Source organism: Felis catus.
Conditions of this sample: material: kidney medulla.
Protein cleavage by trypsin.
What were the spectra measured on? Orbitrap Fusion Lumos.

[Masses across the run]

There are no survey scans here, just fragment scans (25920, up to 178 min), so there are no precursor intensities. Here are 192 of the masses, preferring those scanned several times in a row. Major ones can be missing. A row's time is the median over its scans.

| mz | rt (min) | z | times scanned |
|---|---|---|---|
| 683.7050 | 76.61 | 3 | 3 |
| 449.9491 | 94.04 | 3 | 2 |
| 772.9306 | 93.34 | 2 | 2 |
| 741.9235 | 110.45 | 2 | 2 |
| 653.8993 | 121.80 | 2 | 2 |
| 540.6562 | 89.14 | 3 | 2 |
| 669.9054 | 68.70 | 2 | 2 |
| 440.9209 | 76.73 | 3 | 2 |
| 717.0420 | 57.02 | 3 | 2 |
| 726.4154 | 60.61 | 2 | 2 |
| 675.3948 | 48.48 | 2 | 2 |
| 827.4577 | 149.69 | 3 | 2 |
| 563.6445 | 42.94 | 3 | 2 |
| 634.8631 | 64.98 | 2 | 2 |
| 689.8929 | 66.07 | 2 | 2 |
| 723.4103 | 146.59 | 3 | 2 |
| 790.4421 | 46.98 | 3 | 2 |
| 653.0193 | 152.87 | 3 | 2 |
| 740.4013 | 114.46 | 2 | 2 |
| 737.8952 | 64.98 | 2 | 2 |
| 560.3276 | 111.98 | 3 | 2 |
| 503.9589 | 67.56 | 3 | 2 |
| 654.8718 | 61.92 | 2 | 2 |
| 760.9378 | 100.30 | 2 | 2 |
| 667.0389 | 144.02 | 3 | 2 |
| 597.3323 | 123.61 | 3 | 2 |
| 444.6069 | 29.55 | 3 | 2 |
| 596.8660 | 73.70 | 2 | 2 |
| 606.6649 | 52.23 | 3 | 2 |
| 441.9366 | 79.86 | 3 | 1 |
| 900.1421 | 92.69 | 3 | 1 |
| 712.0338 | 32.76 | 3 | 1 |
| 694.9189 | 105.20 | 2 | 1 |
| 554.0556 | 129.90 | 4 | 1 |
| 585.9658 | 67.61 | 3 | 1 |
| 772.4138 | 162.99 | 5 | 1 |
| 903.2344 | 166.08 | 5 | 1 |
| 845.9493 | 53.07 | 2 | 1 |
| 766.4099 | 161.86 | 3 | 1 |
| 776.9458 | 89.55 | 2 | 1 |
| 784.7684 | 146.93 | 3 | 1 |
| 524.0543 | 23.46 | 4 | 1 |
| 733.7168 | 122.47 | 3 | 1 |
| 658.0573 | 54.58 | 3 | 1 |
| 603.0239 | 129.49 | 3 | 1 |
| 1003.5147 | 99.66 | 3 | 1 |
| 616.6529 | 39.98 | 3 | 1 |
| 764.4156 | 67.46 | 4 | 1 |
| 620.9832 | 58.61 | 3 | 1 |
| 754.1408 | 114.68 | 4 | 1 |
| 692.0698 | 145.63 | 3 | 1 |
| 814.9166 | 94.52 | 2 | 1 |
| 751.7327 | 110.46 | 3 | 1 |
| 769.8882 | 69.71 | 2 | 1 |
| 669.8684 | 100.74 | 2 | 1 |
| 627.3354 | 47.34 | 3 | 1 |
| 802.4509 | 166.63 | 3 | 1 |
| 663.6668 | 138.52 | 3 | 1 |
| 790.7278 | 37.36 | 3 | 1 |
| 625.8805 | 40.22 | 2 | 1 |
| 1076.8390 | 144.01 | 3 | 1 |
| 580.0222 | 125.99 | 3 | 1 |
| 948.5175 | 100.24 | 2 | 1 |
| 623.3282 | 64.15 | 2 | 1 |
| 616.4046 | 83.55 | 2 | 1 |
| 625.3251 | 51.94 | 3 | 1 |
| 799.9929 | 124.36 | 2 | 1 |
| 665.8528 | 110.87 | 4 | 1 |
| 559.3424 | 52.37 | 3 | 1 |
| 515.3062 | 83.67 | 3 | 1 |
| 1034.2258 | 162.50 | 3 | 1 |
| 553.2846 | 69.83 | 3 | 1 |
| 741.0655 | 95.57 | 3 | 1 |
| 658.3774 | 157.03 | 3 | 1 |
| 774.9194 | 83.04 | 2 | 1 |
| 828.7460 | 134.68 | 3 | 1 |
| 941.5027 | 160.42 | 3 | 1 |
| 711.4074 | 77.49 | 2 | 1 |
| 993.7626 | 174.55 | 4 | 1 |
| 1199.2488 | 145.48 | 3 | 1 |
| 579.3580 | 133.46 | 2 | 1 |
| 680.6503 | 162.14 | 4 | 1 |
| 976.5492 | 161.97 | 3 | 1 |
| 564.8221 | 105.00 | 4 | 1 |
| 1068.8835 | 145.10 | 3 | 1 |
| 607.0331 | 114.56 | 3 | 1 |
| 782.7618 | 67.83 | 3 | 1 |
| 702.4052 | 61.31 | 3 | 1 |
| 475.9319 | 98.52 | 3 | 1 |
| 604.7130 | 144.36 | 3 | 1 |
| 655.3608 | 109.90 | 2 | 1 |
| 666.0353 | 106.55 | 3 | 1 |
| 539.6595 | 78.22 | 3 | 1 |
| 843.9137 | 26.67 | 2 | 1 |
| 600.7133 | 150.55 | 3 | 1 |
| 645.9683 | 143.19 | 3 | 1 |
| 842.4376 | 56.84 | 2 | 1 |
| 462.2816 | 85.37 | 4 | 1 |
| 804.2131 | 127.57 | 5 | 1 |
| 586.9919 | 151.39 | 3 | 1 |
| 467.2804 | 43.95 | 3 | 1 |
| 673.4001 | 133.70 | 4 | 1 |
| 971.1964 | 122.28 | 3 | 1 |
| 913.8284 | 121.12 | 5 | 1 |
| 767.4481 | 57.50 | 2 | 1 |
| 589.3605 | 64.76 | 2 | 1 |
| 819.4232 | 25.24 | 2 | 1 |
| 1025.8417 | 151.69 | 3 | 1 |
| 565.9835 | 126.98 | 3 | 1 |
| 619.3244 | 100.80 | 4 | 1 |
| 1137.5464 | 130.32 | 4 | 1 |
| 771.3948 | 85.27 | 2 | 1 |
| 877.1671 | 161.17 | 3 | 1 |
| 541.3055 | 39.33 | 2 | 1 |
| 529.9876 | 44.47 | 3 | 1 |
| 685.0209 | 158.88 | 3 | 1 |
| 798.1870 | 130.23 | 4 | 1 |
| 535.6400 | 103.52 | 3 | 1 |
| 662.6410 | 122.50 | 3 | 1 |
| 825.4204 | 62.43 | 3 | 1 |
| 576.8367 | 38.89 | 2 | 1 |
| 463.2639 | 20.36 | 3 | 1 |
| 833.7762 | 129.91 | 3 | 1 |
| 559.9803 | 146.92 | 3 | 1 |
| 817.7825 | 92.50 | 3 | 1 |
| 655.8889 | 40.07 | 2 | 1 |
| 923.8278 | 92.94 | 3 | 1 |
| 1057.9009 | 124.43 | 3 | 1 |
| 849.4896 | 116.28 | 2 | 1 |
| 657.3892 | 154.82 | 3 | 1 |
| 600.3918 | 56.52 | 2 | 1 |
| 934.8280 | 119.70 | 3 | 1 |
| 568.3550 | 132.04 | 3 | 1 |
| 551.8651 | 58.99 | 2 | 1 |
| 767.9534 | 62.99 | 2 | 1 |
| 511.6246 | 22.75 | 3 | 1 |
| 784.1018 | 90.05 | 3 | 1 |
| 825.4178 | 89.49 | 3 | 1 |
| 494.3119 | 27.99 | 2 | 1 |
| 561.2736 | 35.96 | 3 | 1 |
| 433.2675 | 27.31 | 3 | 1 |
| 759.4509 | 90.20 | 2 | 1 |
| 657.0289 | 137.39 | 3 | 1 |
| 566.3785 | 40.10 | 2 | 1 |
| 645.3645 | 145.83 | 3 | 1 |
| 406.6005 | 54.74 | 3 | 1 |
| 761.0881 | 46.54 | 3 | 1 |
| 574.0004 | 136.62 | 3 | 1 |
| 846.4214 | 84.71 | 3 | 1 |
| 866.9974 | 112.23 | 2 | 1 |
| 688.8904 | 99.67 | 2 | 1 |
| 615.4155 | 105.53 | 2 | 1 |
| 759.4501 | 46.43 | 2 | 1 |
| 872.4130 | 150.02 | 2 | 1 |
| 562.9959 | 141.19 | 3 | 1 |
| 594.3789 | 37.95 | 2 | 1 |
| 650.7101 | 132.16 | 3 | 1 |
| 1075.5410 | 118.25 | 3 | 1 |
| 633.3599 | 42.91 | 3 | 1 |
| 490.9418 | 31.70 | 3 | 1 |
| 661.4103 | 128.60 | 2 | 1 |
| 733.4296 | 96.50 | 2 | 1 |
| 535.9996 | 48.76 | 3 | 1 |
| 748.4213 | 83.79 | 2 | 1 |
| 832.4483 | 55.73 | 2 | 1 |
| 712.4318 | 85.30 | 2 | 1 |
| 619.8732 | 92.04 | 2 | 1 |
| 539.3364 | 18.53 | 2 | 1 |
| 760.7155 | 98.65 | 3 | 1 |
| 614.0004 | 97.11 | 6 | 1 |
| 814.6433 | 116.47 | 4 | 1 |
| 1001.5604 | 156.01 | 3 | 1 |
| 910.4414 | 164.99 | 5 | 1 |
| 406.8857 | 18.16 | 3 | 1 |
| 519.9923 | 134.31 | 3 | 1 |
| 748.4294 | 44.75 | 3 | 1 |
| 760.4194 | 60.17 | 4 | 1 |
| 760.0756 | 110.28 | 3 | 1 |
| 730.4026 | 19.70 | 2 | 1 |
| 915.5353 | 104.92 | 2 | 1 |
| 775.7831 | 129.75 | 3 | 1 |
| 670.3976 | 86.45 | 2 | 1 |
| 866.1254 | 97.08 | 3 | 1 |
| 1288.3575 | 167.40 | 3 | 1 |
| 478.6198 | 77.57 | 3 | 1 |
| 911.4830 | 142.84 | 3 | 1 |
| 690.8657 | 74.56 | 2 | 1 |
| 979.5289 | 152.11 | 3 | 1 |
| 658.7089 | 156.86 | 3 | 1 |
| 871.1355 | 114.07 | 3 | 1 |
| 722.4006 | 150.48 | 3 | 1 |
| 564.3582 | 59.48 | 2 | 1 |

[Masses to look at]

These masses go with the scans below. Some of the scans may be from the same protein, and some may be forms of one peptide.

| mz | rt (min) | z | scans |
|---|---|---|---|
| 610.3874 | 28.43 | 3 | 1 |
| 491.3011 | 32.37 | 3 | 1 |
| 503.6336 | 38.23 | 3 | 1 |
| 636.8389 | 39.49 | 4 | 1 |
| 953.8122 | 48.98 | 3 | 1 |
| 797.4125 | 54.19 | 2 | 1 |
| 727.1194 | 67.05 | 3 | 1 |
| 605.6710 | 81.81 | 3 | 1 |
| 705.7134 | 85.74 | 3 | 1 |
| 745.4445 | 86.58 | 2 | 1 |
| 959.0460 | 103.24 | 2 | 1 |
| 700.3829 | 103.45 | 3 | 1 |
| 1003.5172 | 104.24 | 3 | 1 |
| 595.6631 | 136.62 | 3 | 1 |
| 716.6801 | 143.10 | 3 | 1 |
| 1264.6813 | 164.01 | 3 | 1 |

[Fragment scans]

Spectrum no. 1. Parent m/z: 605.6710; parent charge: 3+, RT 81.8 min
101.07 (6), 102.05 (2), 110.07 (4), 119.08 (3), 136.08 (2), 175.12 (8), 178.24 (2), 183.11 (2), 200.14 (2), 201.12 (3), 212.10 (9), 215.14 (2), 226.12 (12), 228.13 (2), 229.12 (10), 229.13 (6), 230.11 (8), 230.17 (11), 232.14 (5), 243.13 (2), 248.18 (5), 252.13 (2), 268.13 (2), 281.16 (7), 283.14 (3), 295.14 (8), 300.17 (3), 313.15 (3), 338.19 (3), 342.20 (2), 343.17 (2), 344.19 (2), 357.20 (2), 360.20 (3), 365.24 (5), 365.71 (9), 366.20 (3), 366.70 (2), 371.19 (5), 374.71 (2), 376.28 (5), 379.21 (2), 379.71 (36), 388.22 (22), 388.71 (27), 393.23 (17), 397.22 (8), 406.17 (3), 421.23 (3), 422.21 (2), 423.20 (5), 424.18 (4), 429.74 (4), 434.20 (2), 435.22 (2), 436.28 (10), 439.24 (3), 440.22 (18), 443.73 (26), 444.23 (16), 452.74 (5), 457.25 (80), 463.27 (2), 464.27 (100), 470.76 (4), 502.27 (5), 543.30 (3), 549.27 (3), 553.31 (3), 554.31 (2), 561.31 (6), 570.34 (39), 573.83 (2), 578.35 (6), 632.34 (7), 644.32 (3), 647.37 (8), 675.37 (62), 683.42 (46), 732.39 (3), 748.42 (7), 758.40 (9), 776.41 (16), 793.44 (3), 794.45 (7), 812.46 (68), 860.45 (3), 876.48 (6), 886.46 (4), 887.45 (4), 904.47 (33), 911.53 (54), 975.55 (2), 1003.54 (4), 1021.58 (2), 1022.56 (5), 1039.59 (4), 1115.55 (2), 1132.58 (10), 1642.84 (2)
Ion assignments: 175.12 [y1 +R], 232.14 [y2 +G], 360.20 [y3 +Q], 457.25 [y4 +P], 229.13 [y4++], 570.34 [y5 +L], 683.42 [y6 +I], 812.46 [y7 +E], 911.53 [y8 +V], 1039.59 [y9 +Q], 393.23 [b1 +[+229.1629]-Y], 464.27 [b2 +A], 675.37 [b4 +PN], 776.41 [b5 +T], 904.47 [b6 +Q], 1003.54 [b7 +V], 1132.58 [b8 +E], 343.17 [y3-NH3], 439.24 [y4-H2O], 440.22 [y4-NH3], 553.31 [y5-NH3], 794.45 [y7-H2O], 1021.58 [y9-H2O], 1022.56 [y9-NH3], 758.40 [b5-H2O], 886.46 [b6-H2O], 887.45 [b6-NH3], 1115.55 [b8-NH3], 365.24 [a1], 436.28 [a2], 647.37 [a4], 748.42 [a5], 876.48 [a6], 975.55 [a7], 200.14 [internal-QV-CO], 201.12 [internal-VE-CO], 212.10 [internal-PN], 215.14 [internal-EI-CO], 226.12 [internal-PQ], 228.13 [internal-QV], 229.12 [internal-VE], 230.11 [internal-TQ], 243.13 [internal-EI], 283.14 [internal-APN], 295.14 [internal-PNT-H2O], 313.15 [internal-PNT], 342.20 [internal-VEI], 101.07 [immonium Q], 102.05 [immonium E], 136.08 [immonium Y], 230.17 [cleaved tag]
Ranking:
1. [+229.1629]-YAPNTQVEILPQGR [0.99]

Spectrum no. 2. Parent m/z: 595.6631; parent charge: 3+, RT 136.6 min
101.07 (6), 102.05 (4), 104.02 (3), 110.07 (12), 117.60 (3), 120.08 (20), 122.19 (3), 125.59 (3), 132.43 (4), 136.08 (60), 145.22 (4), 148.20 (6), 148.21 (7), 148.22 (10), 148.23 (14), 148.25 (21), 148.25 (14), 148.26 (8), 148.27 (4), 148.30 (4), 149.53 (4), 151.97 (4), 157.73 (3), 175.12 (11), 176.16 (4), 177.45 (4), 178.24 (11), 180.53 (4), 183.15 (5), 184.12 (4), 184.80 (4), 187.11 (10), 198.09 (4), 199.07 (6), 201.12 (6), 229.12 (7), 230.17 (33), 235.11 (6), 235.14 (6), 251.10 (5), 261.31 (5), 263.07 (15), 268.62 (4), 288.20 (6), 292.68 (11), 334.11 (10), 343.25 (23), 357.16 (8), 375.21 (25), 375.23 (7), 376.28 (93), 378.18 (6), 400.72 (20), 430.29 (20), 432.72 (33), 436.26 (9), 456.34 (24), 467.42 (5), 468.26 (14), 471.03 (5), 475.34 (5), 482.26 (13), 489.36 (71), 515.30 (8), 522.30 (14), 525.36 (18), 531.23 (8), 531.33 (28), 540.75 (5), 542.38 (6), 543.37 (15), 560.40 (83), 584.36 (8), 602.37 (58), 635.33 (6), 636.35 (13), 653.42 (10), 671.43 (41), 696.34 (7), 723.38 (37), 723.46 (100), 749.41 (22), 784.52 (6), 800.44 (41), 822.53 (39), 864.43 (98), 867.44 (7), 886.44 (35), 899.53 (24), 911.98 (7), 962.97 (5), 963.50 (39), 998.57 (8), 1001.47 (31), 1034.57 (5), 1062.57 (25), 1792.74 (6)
Ion assignments: 175.12 [y1 +R], 288.20 [y2 +I], 375.23 [y3 +S], 522.30 [y4 +F], 636.35 [y5 +N], 723.38 [y6 +S], 886.44 [y7 +Y], 1001.47 [y8 +D], 343.25 [b1 +[+229.1629]-I], 456.34 [b2 +I], 543.37 [b3 +S], 671.43 [b4 +Q], 784.52 [b5 +L], 899.53 [b6 +D], 525.36 [b3-H2O], 653.42 [b4-H2O], 101.07 [immonium Q], 120.08 [immonium F], 136.08 [immonium Y], 230.17 [cleaved tag]
Ranking:
1. [+229.1629]-IISQLDYSNFSIR [0.99]

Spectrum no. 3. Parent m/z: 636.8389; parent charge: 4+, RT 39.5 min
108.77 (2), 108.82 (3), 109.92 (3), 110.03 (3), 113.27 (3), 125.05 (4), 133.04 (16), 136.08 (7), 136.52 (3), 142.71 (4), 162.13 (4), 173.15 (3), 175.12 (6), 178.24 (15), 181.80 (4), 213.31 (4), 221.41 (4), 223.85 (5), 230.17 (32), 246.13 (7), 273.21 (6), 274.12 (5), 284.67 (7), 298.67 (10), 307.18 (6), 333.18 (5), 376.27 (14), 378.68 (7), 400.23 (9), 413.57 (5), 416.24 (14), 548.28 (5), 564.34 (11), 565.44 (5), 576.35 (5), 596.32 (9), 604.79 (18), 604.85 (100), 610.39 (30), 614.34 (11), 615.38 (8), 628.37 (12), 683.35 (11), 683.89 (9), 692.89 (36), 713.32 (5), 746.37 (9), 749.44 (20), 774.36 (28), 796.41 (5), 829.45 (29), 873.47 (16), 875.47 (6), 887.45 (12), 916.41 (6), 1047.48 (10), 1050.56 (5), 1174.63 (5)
Ion assignments: 376.27 [y1 +K[+229.1629]], 610.39 [y3 +PH], 564.34 [y5++ +C[+57.0215]K[+229.1629]], 628.37 [y6++ +Q], 692.89 [y7++ +E], 749.44 [y8++ +I], 829.45 [y9++ +C[+57.0215]], 416.24 [b2 +[+229.1629]-GE], 614.34 [b4 +PT], 774.36 [b5 +C[+57.0215]], 887.45 [b6 +L], 1047.48 [b7 +C[+57.0215]], 683.89 [y7-H2O++], 596.32 [b4-H2O], 746.37 [a5], 133.04 [immonium C(cam)], 230.17 [cleaved tag]
Ranking:
1. [+229.1629]-GEPTC[+57.0215]LC[+57.0215]IEQC[+57.0215]K[+229.1629]PHK[+229.1629] [0.99]

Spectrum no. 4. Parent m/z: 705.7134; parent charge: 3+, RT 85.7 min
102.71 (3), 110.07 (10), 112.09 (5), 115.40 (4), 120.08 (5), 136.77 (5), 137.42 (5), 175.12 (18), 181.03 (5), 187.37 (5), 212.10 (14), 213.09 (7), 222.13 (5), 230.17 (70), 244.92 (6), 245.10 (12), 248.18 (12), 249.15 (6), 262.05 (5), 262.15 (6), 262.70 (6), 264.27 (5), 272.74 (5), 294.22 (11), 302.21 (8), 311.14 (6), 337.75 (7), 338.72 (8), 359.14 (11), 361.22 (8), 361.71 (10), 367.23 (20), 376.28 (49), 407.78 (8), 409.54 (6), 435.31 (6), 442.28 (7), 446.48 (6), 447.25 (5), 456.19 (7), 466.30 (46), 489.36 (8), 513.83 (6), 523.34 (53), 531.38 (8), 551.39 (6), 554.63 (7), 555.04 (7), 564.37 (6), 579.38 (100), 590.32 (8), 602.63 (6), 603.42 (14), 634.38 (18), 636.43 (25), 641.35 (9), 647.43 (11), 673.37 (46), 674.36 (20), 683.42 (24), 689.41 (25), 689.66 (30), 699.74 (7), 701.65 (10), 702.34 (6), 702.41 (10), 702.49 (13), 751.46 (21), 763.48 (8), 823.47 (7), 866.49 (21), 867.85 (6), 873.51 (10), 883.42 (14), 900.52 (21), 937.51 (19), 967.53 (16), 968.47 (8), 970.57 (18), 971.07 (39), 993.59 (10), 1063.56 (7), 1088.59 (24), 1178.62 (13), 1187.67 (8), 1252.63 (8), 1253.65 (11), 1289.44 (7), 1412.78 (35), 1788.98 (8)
Ion assignments: 376.28 [y1 +K[+229.1629]], 523.34 [y2 +F], 636.43 [y3 +L], 751.46 [y4 +D], 866.49 [y5 +D], 967.53 [y6 +T], 1178.62 [y8 +PN], 367.23 [b1 +[+229.1629]-H], 466.30 [b2 +V], 579.38 [b3 +I], 338.72 [b4++ +P], 823.47 [b5 +M[+15.9949]], 937.51 [b6 +N], 1063.56 [y7-H2O], 873.51 [b6-CH4SO], 970.57 [b7-CH4SO], 551.39 [a3], 359.14 [internal-PM[+15.9949]N], 456.19 [internal-PM[+15.9949]NP], 110.07 [immonium H], 120.08 [immonium F], 230.17 [cleaved tag]
Ranking:
1. [+229.1629]-HVIPM[+15.9949]NPNTDDLFK[+229.1629] [0.99]

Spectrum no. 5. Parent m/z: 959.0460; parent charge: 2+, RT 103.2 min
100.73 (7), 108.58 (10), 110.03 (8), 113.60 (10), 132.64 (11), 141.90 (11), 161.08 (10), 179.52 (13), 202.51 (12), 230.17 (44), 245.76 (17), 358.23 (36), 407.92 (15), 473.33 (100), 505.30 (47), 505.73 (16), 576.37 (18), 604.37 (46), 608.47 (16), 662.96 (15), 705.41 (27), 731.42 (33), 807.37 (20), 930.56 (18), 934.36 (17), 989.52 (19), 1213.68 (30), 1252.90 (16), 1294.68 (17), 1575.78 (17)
Ion assignments: 473.33 [y2 +PK[+229.1629]], 731.42 [y5 +SGN], 358.23 [b1 +[+229.1629]-Q], 505.30 [b2 +F], 604.37 [b3 +V], 705.41 [b4 +T], 576.37 [a3], 230.17 [cleaved tag]
Ranking:
1. [+229.1629]-QFVTPADVVSGNPK[+229.1629] [0.90]

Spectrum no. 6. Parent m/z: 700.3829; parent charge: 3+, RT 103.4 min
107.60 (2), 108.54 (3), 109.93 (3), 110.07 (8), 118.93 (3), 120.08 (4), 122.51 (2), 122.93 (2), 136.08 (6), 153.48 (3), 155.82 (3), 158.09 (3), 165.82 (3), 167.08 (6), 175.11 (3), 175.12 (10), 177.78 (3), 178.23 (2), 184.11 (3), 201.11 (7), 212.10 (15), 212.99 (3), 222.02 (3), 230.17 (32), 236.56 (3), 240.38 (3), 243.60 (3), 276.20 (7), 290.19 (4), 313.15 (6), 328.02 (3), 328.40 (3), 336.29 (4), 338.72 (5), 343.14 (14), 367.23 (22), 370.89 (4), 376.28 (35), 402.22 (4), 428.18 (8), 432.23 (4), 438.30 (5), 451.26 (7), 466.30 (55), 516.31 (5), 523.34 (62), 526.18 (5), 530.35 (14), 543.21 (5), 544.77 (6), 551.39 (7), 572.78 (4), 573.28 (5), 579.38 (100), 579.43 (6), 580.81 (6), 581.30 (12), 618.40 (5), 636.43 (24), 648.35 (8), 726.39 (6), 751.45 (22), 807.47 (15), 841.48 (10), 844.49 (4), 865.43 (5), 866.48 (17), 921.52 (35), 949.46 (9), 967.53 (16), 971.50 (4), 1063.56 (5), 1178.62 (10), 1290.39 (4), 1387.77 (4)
Relative to scan 4, this peptide measures about 15.99 Da lighter. The peaks in common include scan 4's b4++, y1, y2, y3, y4, y5, y6 and y8. Shifted by that mass: scan 4's b5 to 807.47, b6 to 921.52.
Ion assignments: 376.28 [y1 +K[+229.1629]], 523.34 [y2 +F], 636.43 [y3 +L], 751.45 [y4 +D], 866.48 [y5 +D], 967.53 [y6 +T], 1178.62 [y8 +PN], 367.23 [b1 +[+229.1629]-H], 466.30 [b2 +V], 579.38 [b3 +I], 290.19 [b3++], 338.72 [b4++ +P], 807.47 [b5 +M], 921.52 [b6 +N], 1063.56 [y7-H2O], 580.81 [y8-H2O++], 581.30 [y8-NH3++], 438.30 [a2], 551.39 [a3], 184.11 [internal-NP-CO], 212.10 [internal-NP], 313.15 [internal-PNT], 343.14 [internal-PMN], 428.18 [internal-PNTD], 543.21 [internal-PNTDD], 110.07 [immonium H], 120.08 [immonium F], 230.17 [cleaved tag]
Ranking:
1. [+229.1629]-HVIPMNPNTDDLFK[+229.1629] [0.99]

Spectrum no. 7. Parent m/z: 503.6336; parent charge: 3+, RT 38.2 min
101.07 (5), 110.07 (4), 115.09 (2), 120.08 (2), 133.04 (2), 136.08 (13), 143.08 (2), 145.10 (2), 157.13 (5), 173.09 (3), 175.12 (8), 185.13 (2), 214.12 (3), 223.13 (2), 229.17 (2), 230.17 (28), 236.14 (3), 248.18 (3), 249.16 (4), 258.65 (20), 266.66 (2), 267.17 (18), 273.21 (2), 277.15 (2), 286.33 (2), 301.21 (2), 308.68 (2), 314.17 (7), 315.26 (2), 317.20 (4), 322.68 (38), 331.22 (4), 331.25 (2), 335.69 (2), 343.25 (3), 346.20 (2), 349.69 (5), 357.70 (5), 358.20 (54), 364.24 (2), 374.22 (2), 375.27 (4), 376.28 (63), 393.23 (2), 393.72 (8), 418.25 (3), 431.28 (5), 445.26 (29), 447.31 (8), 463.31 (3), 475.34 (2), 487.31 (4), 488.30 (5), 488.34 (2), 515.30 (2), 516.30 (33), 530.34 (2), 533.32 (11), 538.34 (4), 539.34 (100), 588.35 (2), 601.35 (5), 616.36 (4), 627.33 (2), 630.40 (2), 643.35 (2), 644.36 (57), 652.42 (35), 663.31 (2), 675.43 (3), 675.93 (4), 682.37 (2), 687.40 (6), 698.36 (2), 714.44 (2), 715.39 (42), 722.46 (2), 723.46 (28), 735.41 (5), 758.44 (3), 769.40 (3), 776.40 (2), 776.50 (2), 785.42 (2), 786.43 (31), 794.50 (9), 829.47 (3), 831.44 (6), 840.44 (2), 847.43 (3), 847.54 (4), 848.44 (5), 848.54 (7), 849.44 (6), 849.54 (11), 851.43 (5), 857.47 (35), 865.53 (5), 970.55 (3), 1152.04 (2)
Ion assignments: 376.28 [y1 +K[+229.1629]], 539.34 [y2 +Y], 652.42 [y3 +L], 723.46 [y4 +A], 794.50 [y5 +A], 865.53 [y6 +A], 331.22 [b1 +[+229.1629]-T], 445.26 [b2 +N], 516.30 [b3 +A], 644.36 [b4 +Q], 715.39 [b5 +A], 786.43 [b6 +A], 857.47 [b7 +A], 970.55 [b8 +L], 627.33 [b4-NH3], 698.36 [b5-NH3], 769.40 [b6-NH3], 840.44 [b7-NH3], 488.30 [a3], 616.36 [a4], 687.40 [a5], 758.44 [a6], 829.47 [a7], 115.09 [internal-AA-CO], 143.08 [internal-AA], 157.13 [internal-AL-CO], 185.13 [internal-AL], 214.12 [internal-AAA], 249.16 [internal-LY-CO], 277.15 [internal-LY], 101.07 [immonium Q], 136.08 [immonium Y], 230.17 [cleaved tag]
Ranking:
1. [+229.1629]-TNAQAAALYK[+229.1629] [0.99]

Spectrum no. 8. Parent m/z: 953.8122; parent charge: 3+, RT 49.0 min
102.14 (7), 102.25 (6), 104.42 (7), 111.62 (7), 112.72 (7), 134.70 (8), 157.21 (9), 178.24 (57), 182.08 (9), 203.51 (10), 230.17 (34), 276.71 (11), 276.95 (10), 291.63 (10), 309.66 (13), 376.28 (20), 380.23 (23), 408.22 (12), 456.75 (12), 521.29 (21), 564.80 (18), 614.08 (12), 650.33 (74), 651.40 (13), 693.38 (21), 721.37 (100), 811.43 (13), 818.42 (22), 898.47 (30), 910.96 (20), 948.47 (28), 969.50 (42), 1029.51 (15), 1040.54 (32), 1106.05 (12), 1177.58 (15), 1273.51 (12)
Ion assignments: 376.28 [y1 +K[+229.1629]], 651.40 [y4 +FGA], 811.43 [y5 +C[+57.0215]], 898.47 [y6 +S], 969.50 [y7 +A], 1040.54 [y8 +A], 1177.58 [y9 +H], 521.29 [b2 +[+229.1629]-YQ], 650.33 [b3 +E], 721.37 [b4 +A], 818.42 [b5 +P], 1029.51 [b7 +PN], 693.38 [a4], 408.22 [internal-PPNV], 230.17 [cleaved tag]
Ranking:
1. [+229.1629]-YQEAPPNVANNTGPHAASC[+57.0215]FGAK[+229.1629] [0.99]

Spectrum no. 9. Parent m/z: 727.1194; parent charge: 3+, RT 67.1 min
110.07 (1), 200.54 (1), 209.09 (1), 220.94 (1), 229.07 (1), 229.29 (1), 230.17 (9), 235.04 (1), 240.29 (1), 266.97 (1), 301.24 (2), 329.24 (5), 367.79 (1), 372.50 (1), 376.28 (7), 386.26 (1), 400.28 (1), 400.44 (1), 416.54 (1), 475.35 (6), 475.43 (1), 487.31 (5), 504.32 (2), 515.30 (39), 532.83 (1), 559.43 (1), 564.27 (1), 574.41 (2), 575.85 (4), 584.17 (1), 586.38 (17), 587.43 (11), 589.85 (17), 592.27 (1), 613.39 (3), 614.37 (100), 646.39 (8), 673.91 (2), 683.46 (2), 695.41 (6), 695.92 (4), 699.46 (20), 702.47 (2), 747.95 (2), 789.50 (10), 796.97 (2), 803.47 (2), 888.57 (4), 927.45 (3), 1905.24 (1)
Ion assignments: 376.28 [y1 +K[+229.1629]], 475.35 [y2 +V], 574.41 [y3 +V], 702.47 [y4 +Q], 789.50 [y5 +S], 888.57 [y6 +V], 796.97 [y13++], 587.43 [b1 +[+229.1629]-K[+229.1629]], 504.32 [b5++], 532.83 [b6++ +G], 589.85 [b7++ +N], 646.39 [b8++ +I], 695.92 [b9++ +V], 803.47 [b11++ +SQ], 559.43 [a1], 592.27 [internal-PPPEGN], 230.17 [cleaved tag]
Ranking:
1. [+229.1629]-K[+229.1629]PPPEGNIVSQVVK[+229.1629] [0.99]

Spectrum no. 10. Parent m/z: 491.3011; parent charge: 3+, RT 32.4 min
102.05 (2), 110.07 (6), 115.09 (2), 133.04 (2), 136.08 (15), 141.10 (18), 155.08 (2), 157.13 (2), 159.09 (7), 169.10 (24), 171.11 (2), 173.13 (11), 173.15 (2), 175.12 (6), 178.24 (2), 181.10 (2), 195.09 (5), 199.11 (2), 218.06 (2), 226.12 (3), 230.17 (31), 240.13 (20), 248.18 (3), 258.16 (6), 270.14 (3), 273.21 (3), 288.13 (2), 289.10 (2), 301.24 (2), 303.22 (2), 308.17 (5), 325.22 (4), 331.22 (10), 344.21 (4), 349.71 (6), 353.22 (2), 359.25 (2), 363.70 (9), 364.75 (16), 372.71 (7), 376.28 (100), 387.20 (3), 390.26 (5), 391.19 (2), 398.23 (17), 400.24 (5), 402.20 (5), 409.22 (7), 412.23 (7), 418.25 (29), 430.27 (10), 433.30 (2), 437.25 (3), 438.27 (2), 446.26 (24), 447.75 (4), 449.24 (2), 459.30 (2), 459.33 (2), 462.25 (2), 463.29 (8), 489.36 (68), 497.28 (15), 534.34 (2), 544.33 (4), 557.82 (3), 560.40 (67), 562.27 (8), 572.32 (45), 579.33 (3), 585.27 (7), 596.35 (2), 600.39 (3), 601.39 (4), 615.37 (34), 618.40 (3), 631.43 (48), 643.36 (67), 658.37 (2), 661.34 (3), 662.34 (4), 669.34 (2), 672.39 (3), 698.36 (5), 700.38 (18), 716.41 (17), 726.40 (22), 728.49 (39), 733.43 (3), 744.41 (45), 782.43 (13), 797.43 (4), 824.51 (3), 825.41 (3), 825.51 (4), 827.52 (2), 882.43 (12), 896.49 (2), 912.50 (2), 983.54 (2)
Ion assignments: 376.28 [y1 +K[+229.1629]], 489.36 [y2 +I], 560.40 [y3 +A], 631.43 [y4 +A], 728.49 [y5 +P], 364.75 [y5++], 331.22 [b1 +[+229.1629]-T], 418.25 [b2 +S], 572.32 [b4 +PG], 643.36 [b5 +A], 744.41 [b6 +T], 912.50 [b8 +PA], 983.54 [b9 +A], 359.25 [y1-NH3], 400.24 [b2-H2O], 726.40 [b6-H2O], 303.22 [a1], 390.26 [a2], 544.33 [a4], 615.37 [a5], 716.41 [a6], 141.10 [internal-PA-CO], 155.08 [internal-PG], 169.10 [internal-PA], 171.11 [internal-TP-CO], 181.10 [internal-TP-H2O], 199.11 [internal-TP], 226.12 [internal-PGA], 240.13 [internal-PAA], 270.14 [internal-ATP], 353.22 [internal-PAAI], 230.17 [cleaved tag]
Ranking:
1. [+229.1629]-TSPGATPAAIK[+229.1629] [0.99]

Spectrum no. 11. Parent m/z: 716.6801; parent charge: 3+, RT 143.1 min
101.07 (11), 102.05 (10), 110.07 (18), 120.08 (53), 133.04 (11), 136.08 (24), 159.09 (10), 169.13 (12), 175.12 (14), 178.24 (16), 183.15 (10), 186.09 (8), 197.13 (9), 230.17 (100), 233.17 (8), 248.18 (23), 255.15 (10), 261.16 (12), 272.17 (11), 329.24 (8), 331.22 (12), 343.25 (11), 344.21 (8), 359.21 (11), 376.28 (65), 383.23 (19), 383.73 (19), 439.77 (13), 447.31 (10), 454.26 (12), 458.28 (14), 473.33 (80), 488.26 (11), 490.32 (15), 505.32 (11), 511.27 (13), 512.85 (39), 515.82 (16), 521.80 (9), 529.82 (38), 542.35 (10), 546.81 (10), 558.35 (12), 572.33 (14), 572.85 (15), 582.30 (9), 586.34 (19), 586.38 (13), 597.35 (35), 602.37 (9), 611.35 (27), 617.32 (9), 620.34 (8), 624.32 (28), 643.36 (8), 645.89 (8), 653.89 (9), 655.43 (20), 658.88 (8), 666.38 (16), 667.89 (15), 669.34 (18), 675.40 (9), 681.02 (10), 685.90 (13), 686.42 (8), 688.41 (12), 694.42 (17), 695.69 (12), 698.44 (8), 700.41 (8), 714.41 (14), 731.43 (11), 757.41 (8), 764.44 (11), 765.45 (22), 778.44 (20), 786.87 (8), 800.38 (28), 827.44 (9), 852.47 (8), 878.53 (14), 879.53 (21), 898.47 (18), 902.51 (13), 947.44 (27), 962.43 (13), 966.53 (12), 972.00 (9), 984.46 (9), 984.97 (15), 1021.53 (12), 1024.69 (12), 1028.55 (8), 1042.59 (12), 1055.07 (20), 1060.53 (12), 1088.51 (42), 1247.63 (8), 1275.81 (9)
Ion assignments: 175.12 [y1 +R], 272.17 [y2 +P], 582.30 [y4 +YF], 669.34 [y5 +S], 800.38 [y6 +M], 947.44 [y7 +F], 1060.53 [y8 +L], 359.21 [b1 +[+229.1629]-E], 458.28 [b2 +V], 586.34 [b3 +Q], 643.36 [b4 +G], 757.41 [b5 +N], 1088.51 [b8 +ESD], 255.15 [y2-NH3], 331.22 [a1], 558.35 [a3], 101.07 [immonium Q], 102.05 [immonium E], 120.08 [immonium F], 136.08 [immonium Y], 230.17 [cleaved tag]
Ranking:
1. [+229.1629]-EVQGNESDLFMSYFPR [0.99]

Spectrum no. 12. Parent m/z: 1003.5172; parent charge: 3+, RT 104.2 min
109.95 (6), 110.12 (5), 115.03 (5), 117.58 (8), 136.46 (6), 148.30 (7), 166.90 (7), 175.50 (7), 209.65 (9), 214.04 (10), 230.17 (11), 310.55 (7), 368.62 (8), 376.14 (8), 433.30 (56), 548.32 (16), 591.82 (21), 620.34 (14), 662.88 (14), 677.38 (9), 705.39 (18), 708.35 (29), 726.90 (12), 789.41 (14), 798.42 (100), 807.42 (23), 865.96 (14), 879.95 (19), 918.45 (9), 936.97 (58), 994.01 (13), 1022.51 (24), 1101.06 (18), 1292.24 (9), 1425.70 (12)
Ion assignments: no ion series assigned
Ranking: none found

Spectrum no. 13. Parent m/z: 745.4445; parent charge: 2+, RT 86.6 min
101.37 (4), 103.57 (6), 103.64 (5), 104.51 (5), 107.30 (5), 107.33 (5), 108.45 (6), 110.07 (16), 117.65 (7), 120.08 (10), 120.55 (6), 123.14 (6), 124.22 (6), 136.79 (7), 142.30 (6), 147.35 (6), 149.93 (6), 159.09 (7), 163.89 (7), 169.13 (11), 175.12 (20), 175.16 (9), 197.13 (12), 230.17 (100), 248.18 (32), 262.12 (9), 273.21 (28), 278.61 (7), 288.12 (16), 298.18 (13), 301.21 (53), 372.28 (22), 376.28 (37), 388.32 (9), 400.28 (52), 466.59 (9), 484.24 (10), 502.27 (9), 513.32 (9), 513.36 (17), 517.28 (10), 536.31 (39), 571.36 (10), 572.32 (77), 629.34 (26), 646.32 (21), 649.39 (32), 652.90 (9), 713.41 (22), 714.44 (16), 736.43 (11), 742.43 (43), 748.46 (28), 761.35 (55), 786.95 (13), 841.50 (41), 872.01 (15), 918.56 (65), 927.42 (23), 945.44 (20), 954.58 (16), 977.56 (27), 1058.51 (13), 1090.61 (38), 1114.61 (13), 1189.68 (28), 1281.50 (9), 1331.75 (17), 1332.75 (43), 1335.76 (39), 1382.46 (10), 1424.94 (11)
Ion assignments: 376.28 [y1 +K[+229.1629]], 536.31 [y2 +C[+57.0215]], 649.39 [y3 +L], 748.46 [y4 +V], 918.56 [y6 +GI], 1090.61 [y8 +GD], 1189.68 [y9 +V], 301.21 [b1 +[+229.1629]-A], 400.28 [b2 +V], 572.32 [b4 +GD], 629.34 [b5 +G], 742.43 [b6 +I], 841.50 [b7 +V], 954.58 [b8 +L], 1114.61 [b9 +C[+57.0215]], 273.21 [a1], 372.28 [a2], 714.44 [a6], 230.17 [cleaved tag]
Ranking:
1. [+229.1629]-AVGDGIVLC[+57.0215]K[+229.1629] [0.99]

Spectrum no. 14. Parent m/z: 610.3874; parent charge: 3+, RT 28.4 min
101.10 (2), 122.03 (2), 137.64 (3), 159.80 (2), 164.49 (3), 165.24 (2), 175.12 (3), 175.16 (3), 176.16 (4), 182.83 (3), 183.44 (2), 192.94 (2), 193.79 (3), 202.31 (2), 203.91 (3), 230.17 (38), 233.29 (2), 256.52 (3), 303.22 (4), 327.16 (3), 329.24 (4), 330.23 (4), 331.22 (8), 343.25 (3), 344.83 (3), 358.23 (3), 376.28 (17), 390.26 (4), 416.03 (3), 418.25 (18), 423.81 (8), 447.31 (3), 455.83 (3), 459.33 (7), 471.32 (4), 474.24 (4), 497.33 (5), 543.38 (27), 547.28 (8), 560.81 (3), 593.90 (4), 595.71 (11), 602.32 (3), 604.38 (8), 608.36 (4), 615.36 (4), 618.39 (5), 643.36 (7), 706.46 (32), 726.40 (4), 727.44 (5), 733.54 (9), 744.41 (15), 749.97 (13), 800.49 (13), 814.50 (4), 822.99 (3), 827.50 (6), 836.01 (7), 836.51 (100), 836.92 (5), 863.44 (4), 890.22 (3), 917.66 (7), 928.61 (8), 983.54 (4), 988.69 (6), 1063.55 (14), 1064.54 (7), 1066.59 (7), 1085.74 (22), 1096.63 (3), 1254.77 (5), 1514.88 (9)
Against scan 10, this peptide measures about 357.26 Da heavier. Shared peaks include that scan's b1, b2, b5, b6, b9 and y1. Shifted by that mass, divided by the ion's charge: scan 10's y3 to 917.66 (y4 here), y4 to 988.69 (y5 here), y5 to 1085.74 (y6 here), y5++ to 543.38 (y6++ here).
Ion assignments: 376.28 [y1 +K[+229.1629]], 733.54 [y2 +K[+229.1629]], 423.81 [y3++ +I], 917.66 [y4 +A], 459.33 [y4++], 988.69 [y5 +A], 1085.74 [y6 +P], 543.38 [y6++], 593.90 [y7++ +T], 706.46 [y10++ +PGA], 749.97 [y11++ +S], 331.22 [b1 +[+229.1629]-T], 418.25 [b2 +S], 643.36 [b5 +PGA], 744.41 [b6 +T], 983.54 [b9 +PAA], 1096.63 [b10 +I], 727.44 [b11++ +K[+229.1629]], 726.40 [b6-H2O], 303.22 [a1], 390.26 [a2], 615.36 [a5], 604.38 [parent-H2O+++], 327.16 [internal-PGAT], 230.17 [cleaved tag]
Ranking:
1. [+229.1629]-TSPGATPAAIK[+229.1629]K[+229.1629] [0.99]

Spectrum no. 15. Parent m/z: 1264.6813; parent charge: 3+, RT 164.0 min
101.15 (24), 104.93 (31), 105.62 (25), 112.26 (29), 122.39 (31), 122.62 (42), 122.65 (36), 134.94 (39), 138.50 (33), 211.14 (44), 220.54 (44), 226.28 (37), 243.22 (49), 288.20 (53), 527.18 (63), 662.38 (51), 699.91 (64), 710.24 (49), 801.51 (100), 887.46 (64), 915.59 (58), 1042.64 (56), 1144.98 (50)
Ion assignments: 288.20 [y2 +LR], 887.46 [y8], 801.51 [b5], 1042.64 [b7 +IQ]
Ranking:
1. [+229.1629]-LTPFIIQENLNLALNSASAIGC[+57.0215]HVVNIGAEDLR [0.60]
2. anything else [0.40]

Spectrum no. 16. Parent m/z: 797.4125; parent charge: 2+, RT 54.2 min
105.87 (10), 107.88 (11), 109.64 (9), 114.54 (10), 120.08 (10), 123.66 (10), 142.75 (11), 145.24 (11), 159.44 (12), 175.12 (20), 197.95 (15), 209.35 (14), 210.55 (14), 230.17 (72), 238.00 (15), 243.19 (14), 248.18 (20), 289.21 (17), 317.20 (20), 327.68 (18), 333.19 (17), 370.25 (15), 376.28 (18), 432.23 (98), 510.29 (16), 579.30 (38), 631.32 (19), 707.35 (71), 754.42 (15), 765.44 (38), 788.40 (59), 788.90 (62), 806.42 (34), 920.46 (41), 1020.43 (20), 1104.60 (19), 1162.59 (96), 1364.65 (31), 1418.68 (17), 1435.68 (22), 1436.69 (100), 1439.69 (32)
Ion assignments: 175.12 [y1 +R], 333.19 [y3 +AS], 788.40 [y7], 1162.59 [y10 +FQV], 317.20 [b1 +[+229.1629]-S], 432.23 [b2 +D], 579.30 [b3 +F], 707.35 [b4 +Q], 806.42 [b5 +V], 920.46 [b6 +N], 289.21 [a1], 788.90 [parent-NH3++], 120.08 [immonium F], 230.17 [cleaved tag]
Ranking:
1. [+229.1629]-SDFQVNLNNASR [0.99]

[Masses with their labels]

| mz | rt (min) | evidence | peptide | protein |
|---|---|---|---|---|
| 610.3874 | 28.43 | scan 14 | [+229.1629]-TSPGATPAAIK[+229.1629]K[+229.1629] | CAPG |
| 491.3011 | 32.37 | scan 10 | [+229.1629]-TSPGATPAAIK[+229.1629] | CAPG |
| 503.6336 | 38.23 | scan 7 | [+229.1629]-TNAQAAALYK[+229.1629] | CAPG |
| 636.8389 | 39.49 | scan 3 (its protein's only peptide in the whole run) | [+229.1629]-GEPTC[+57.0215]LC[+57.0215]IEQC[+57.0215]K[+229.1629]PHK[+229.1629] | FSTL1 (rests on one peptide) |
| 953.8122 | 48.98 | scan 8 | [+229.1629]-YQEAPPNVANNTGPHAASC[+57.0215]FGAK[+229.1629] | CTNND1 |
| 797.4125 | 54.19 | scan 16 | [+229.1629]-SDFQVNLNNASR | CTNND1 |
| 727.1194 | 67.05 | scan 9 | [+229.1629]-K[+229.1629]PPPEGNIVSQVVK[+229.1629] | SLC15A2 |
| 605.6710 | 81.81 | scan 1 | [+229.1629]-YAPNTQVEILPQGR | CAPG |
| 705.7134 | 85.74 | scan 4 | [+229.1629]-HVIPM[+15.9949]NPNTDDLFK[+229.1629] | PLS3 |
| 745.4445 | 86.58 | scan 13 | [+229.1629]-AVGDGIVLC[+57.0215]K[+229.1629] | PLS3 |
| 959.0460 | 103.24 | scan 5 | [+229.1629]-QFVTPADVVSGNPK[+229.1629] | PLS3 |
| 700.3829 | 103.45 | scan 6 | [+229.1629]-HVIPMNPNTDDLFK[+229.1629] | PLS3 |
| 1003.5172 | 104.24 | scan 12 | no label | - |
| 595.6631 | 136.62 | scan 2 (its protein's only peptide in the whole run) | [+229.1629]-IISQLDYSNFSIR | ACYP2 (rests on one peptide) |
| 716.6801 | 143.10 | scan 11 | [+229.1629]-EVQGNESDLFMSYFPR | CAPG |
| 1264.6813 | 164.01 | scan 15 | [+229.1629]-LTPFIIQENLNLALNSASAIGC[+57.0215]HVVNIGAEDLR (uncertain) | PLS3, if the peptide is right |

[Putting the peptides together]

- Scans 1, 7, 10, 11 and 14: 5 peptides of Gelsolin-like domain-containing protein (CAPG, A0ABI7W0S4). These scans cover residues 126-141, 157-168, 274-283 and 352-365 of its 378 residues.
- Scans 4, 5, 6 and 13: 3 peptides of Plastin-3 (PLS3, A0ABI7VY50). These scans cover residues 145-168 and 360-373 of its 639 residues. Scan 15 may belong here too.
- Scans 8 and 16: 2 peptides of Catenin delta 1 (CTNND1, A0ABI8A0H2). These scans cover residues 600-622 and 847-858 of its 962 residues.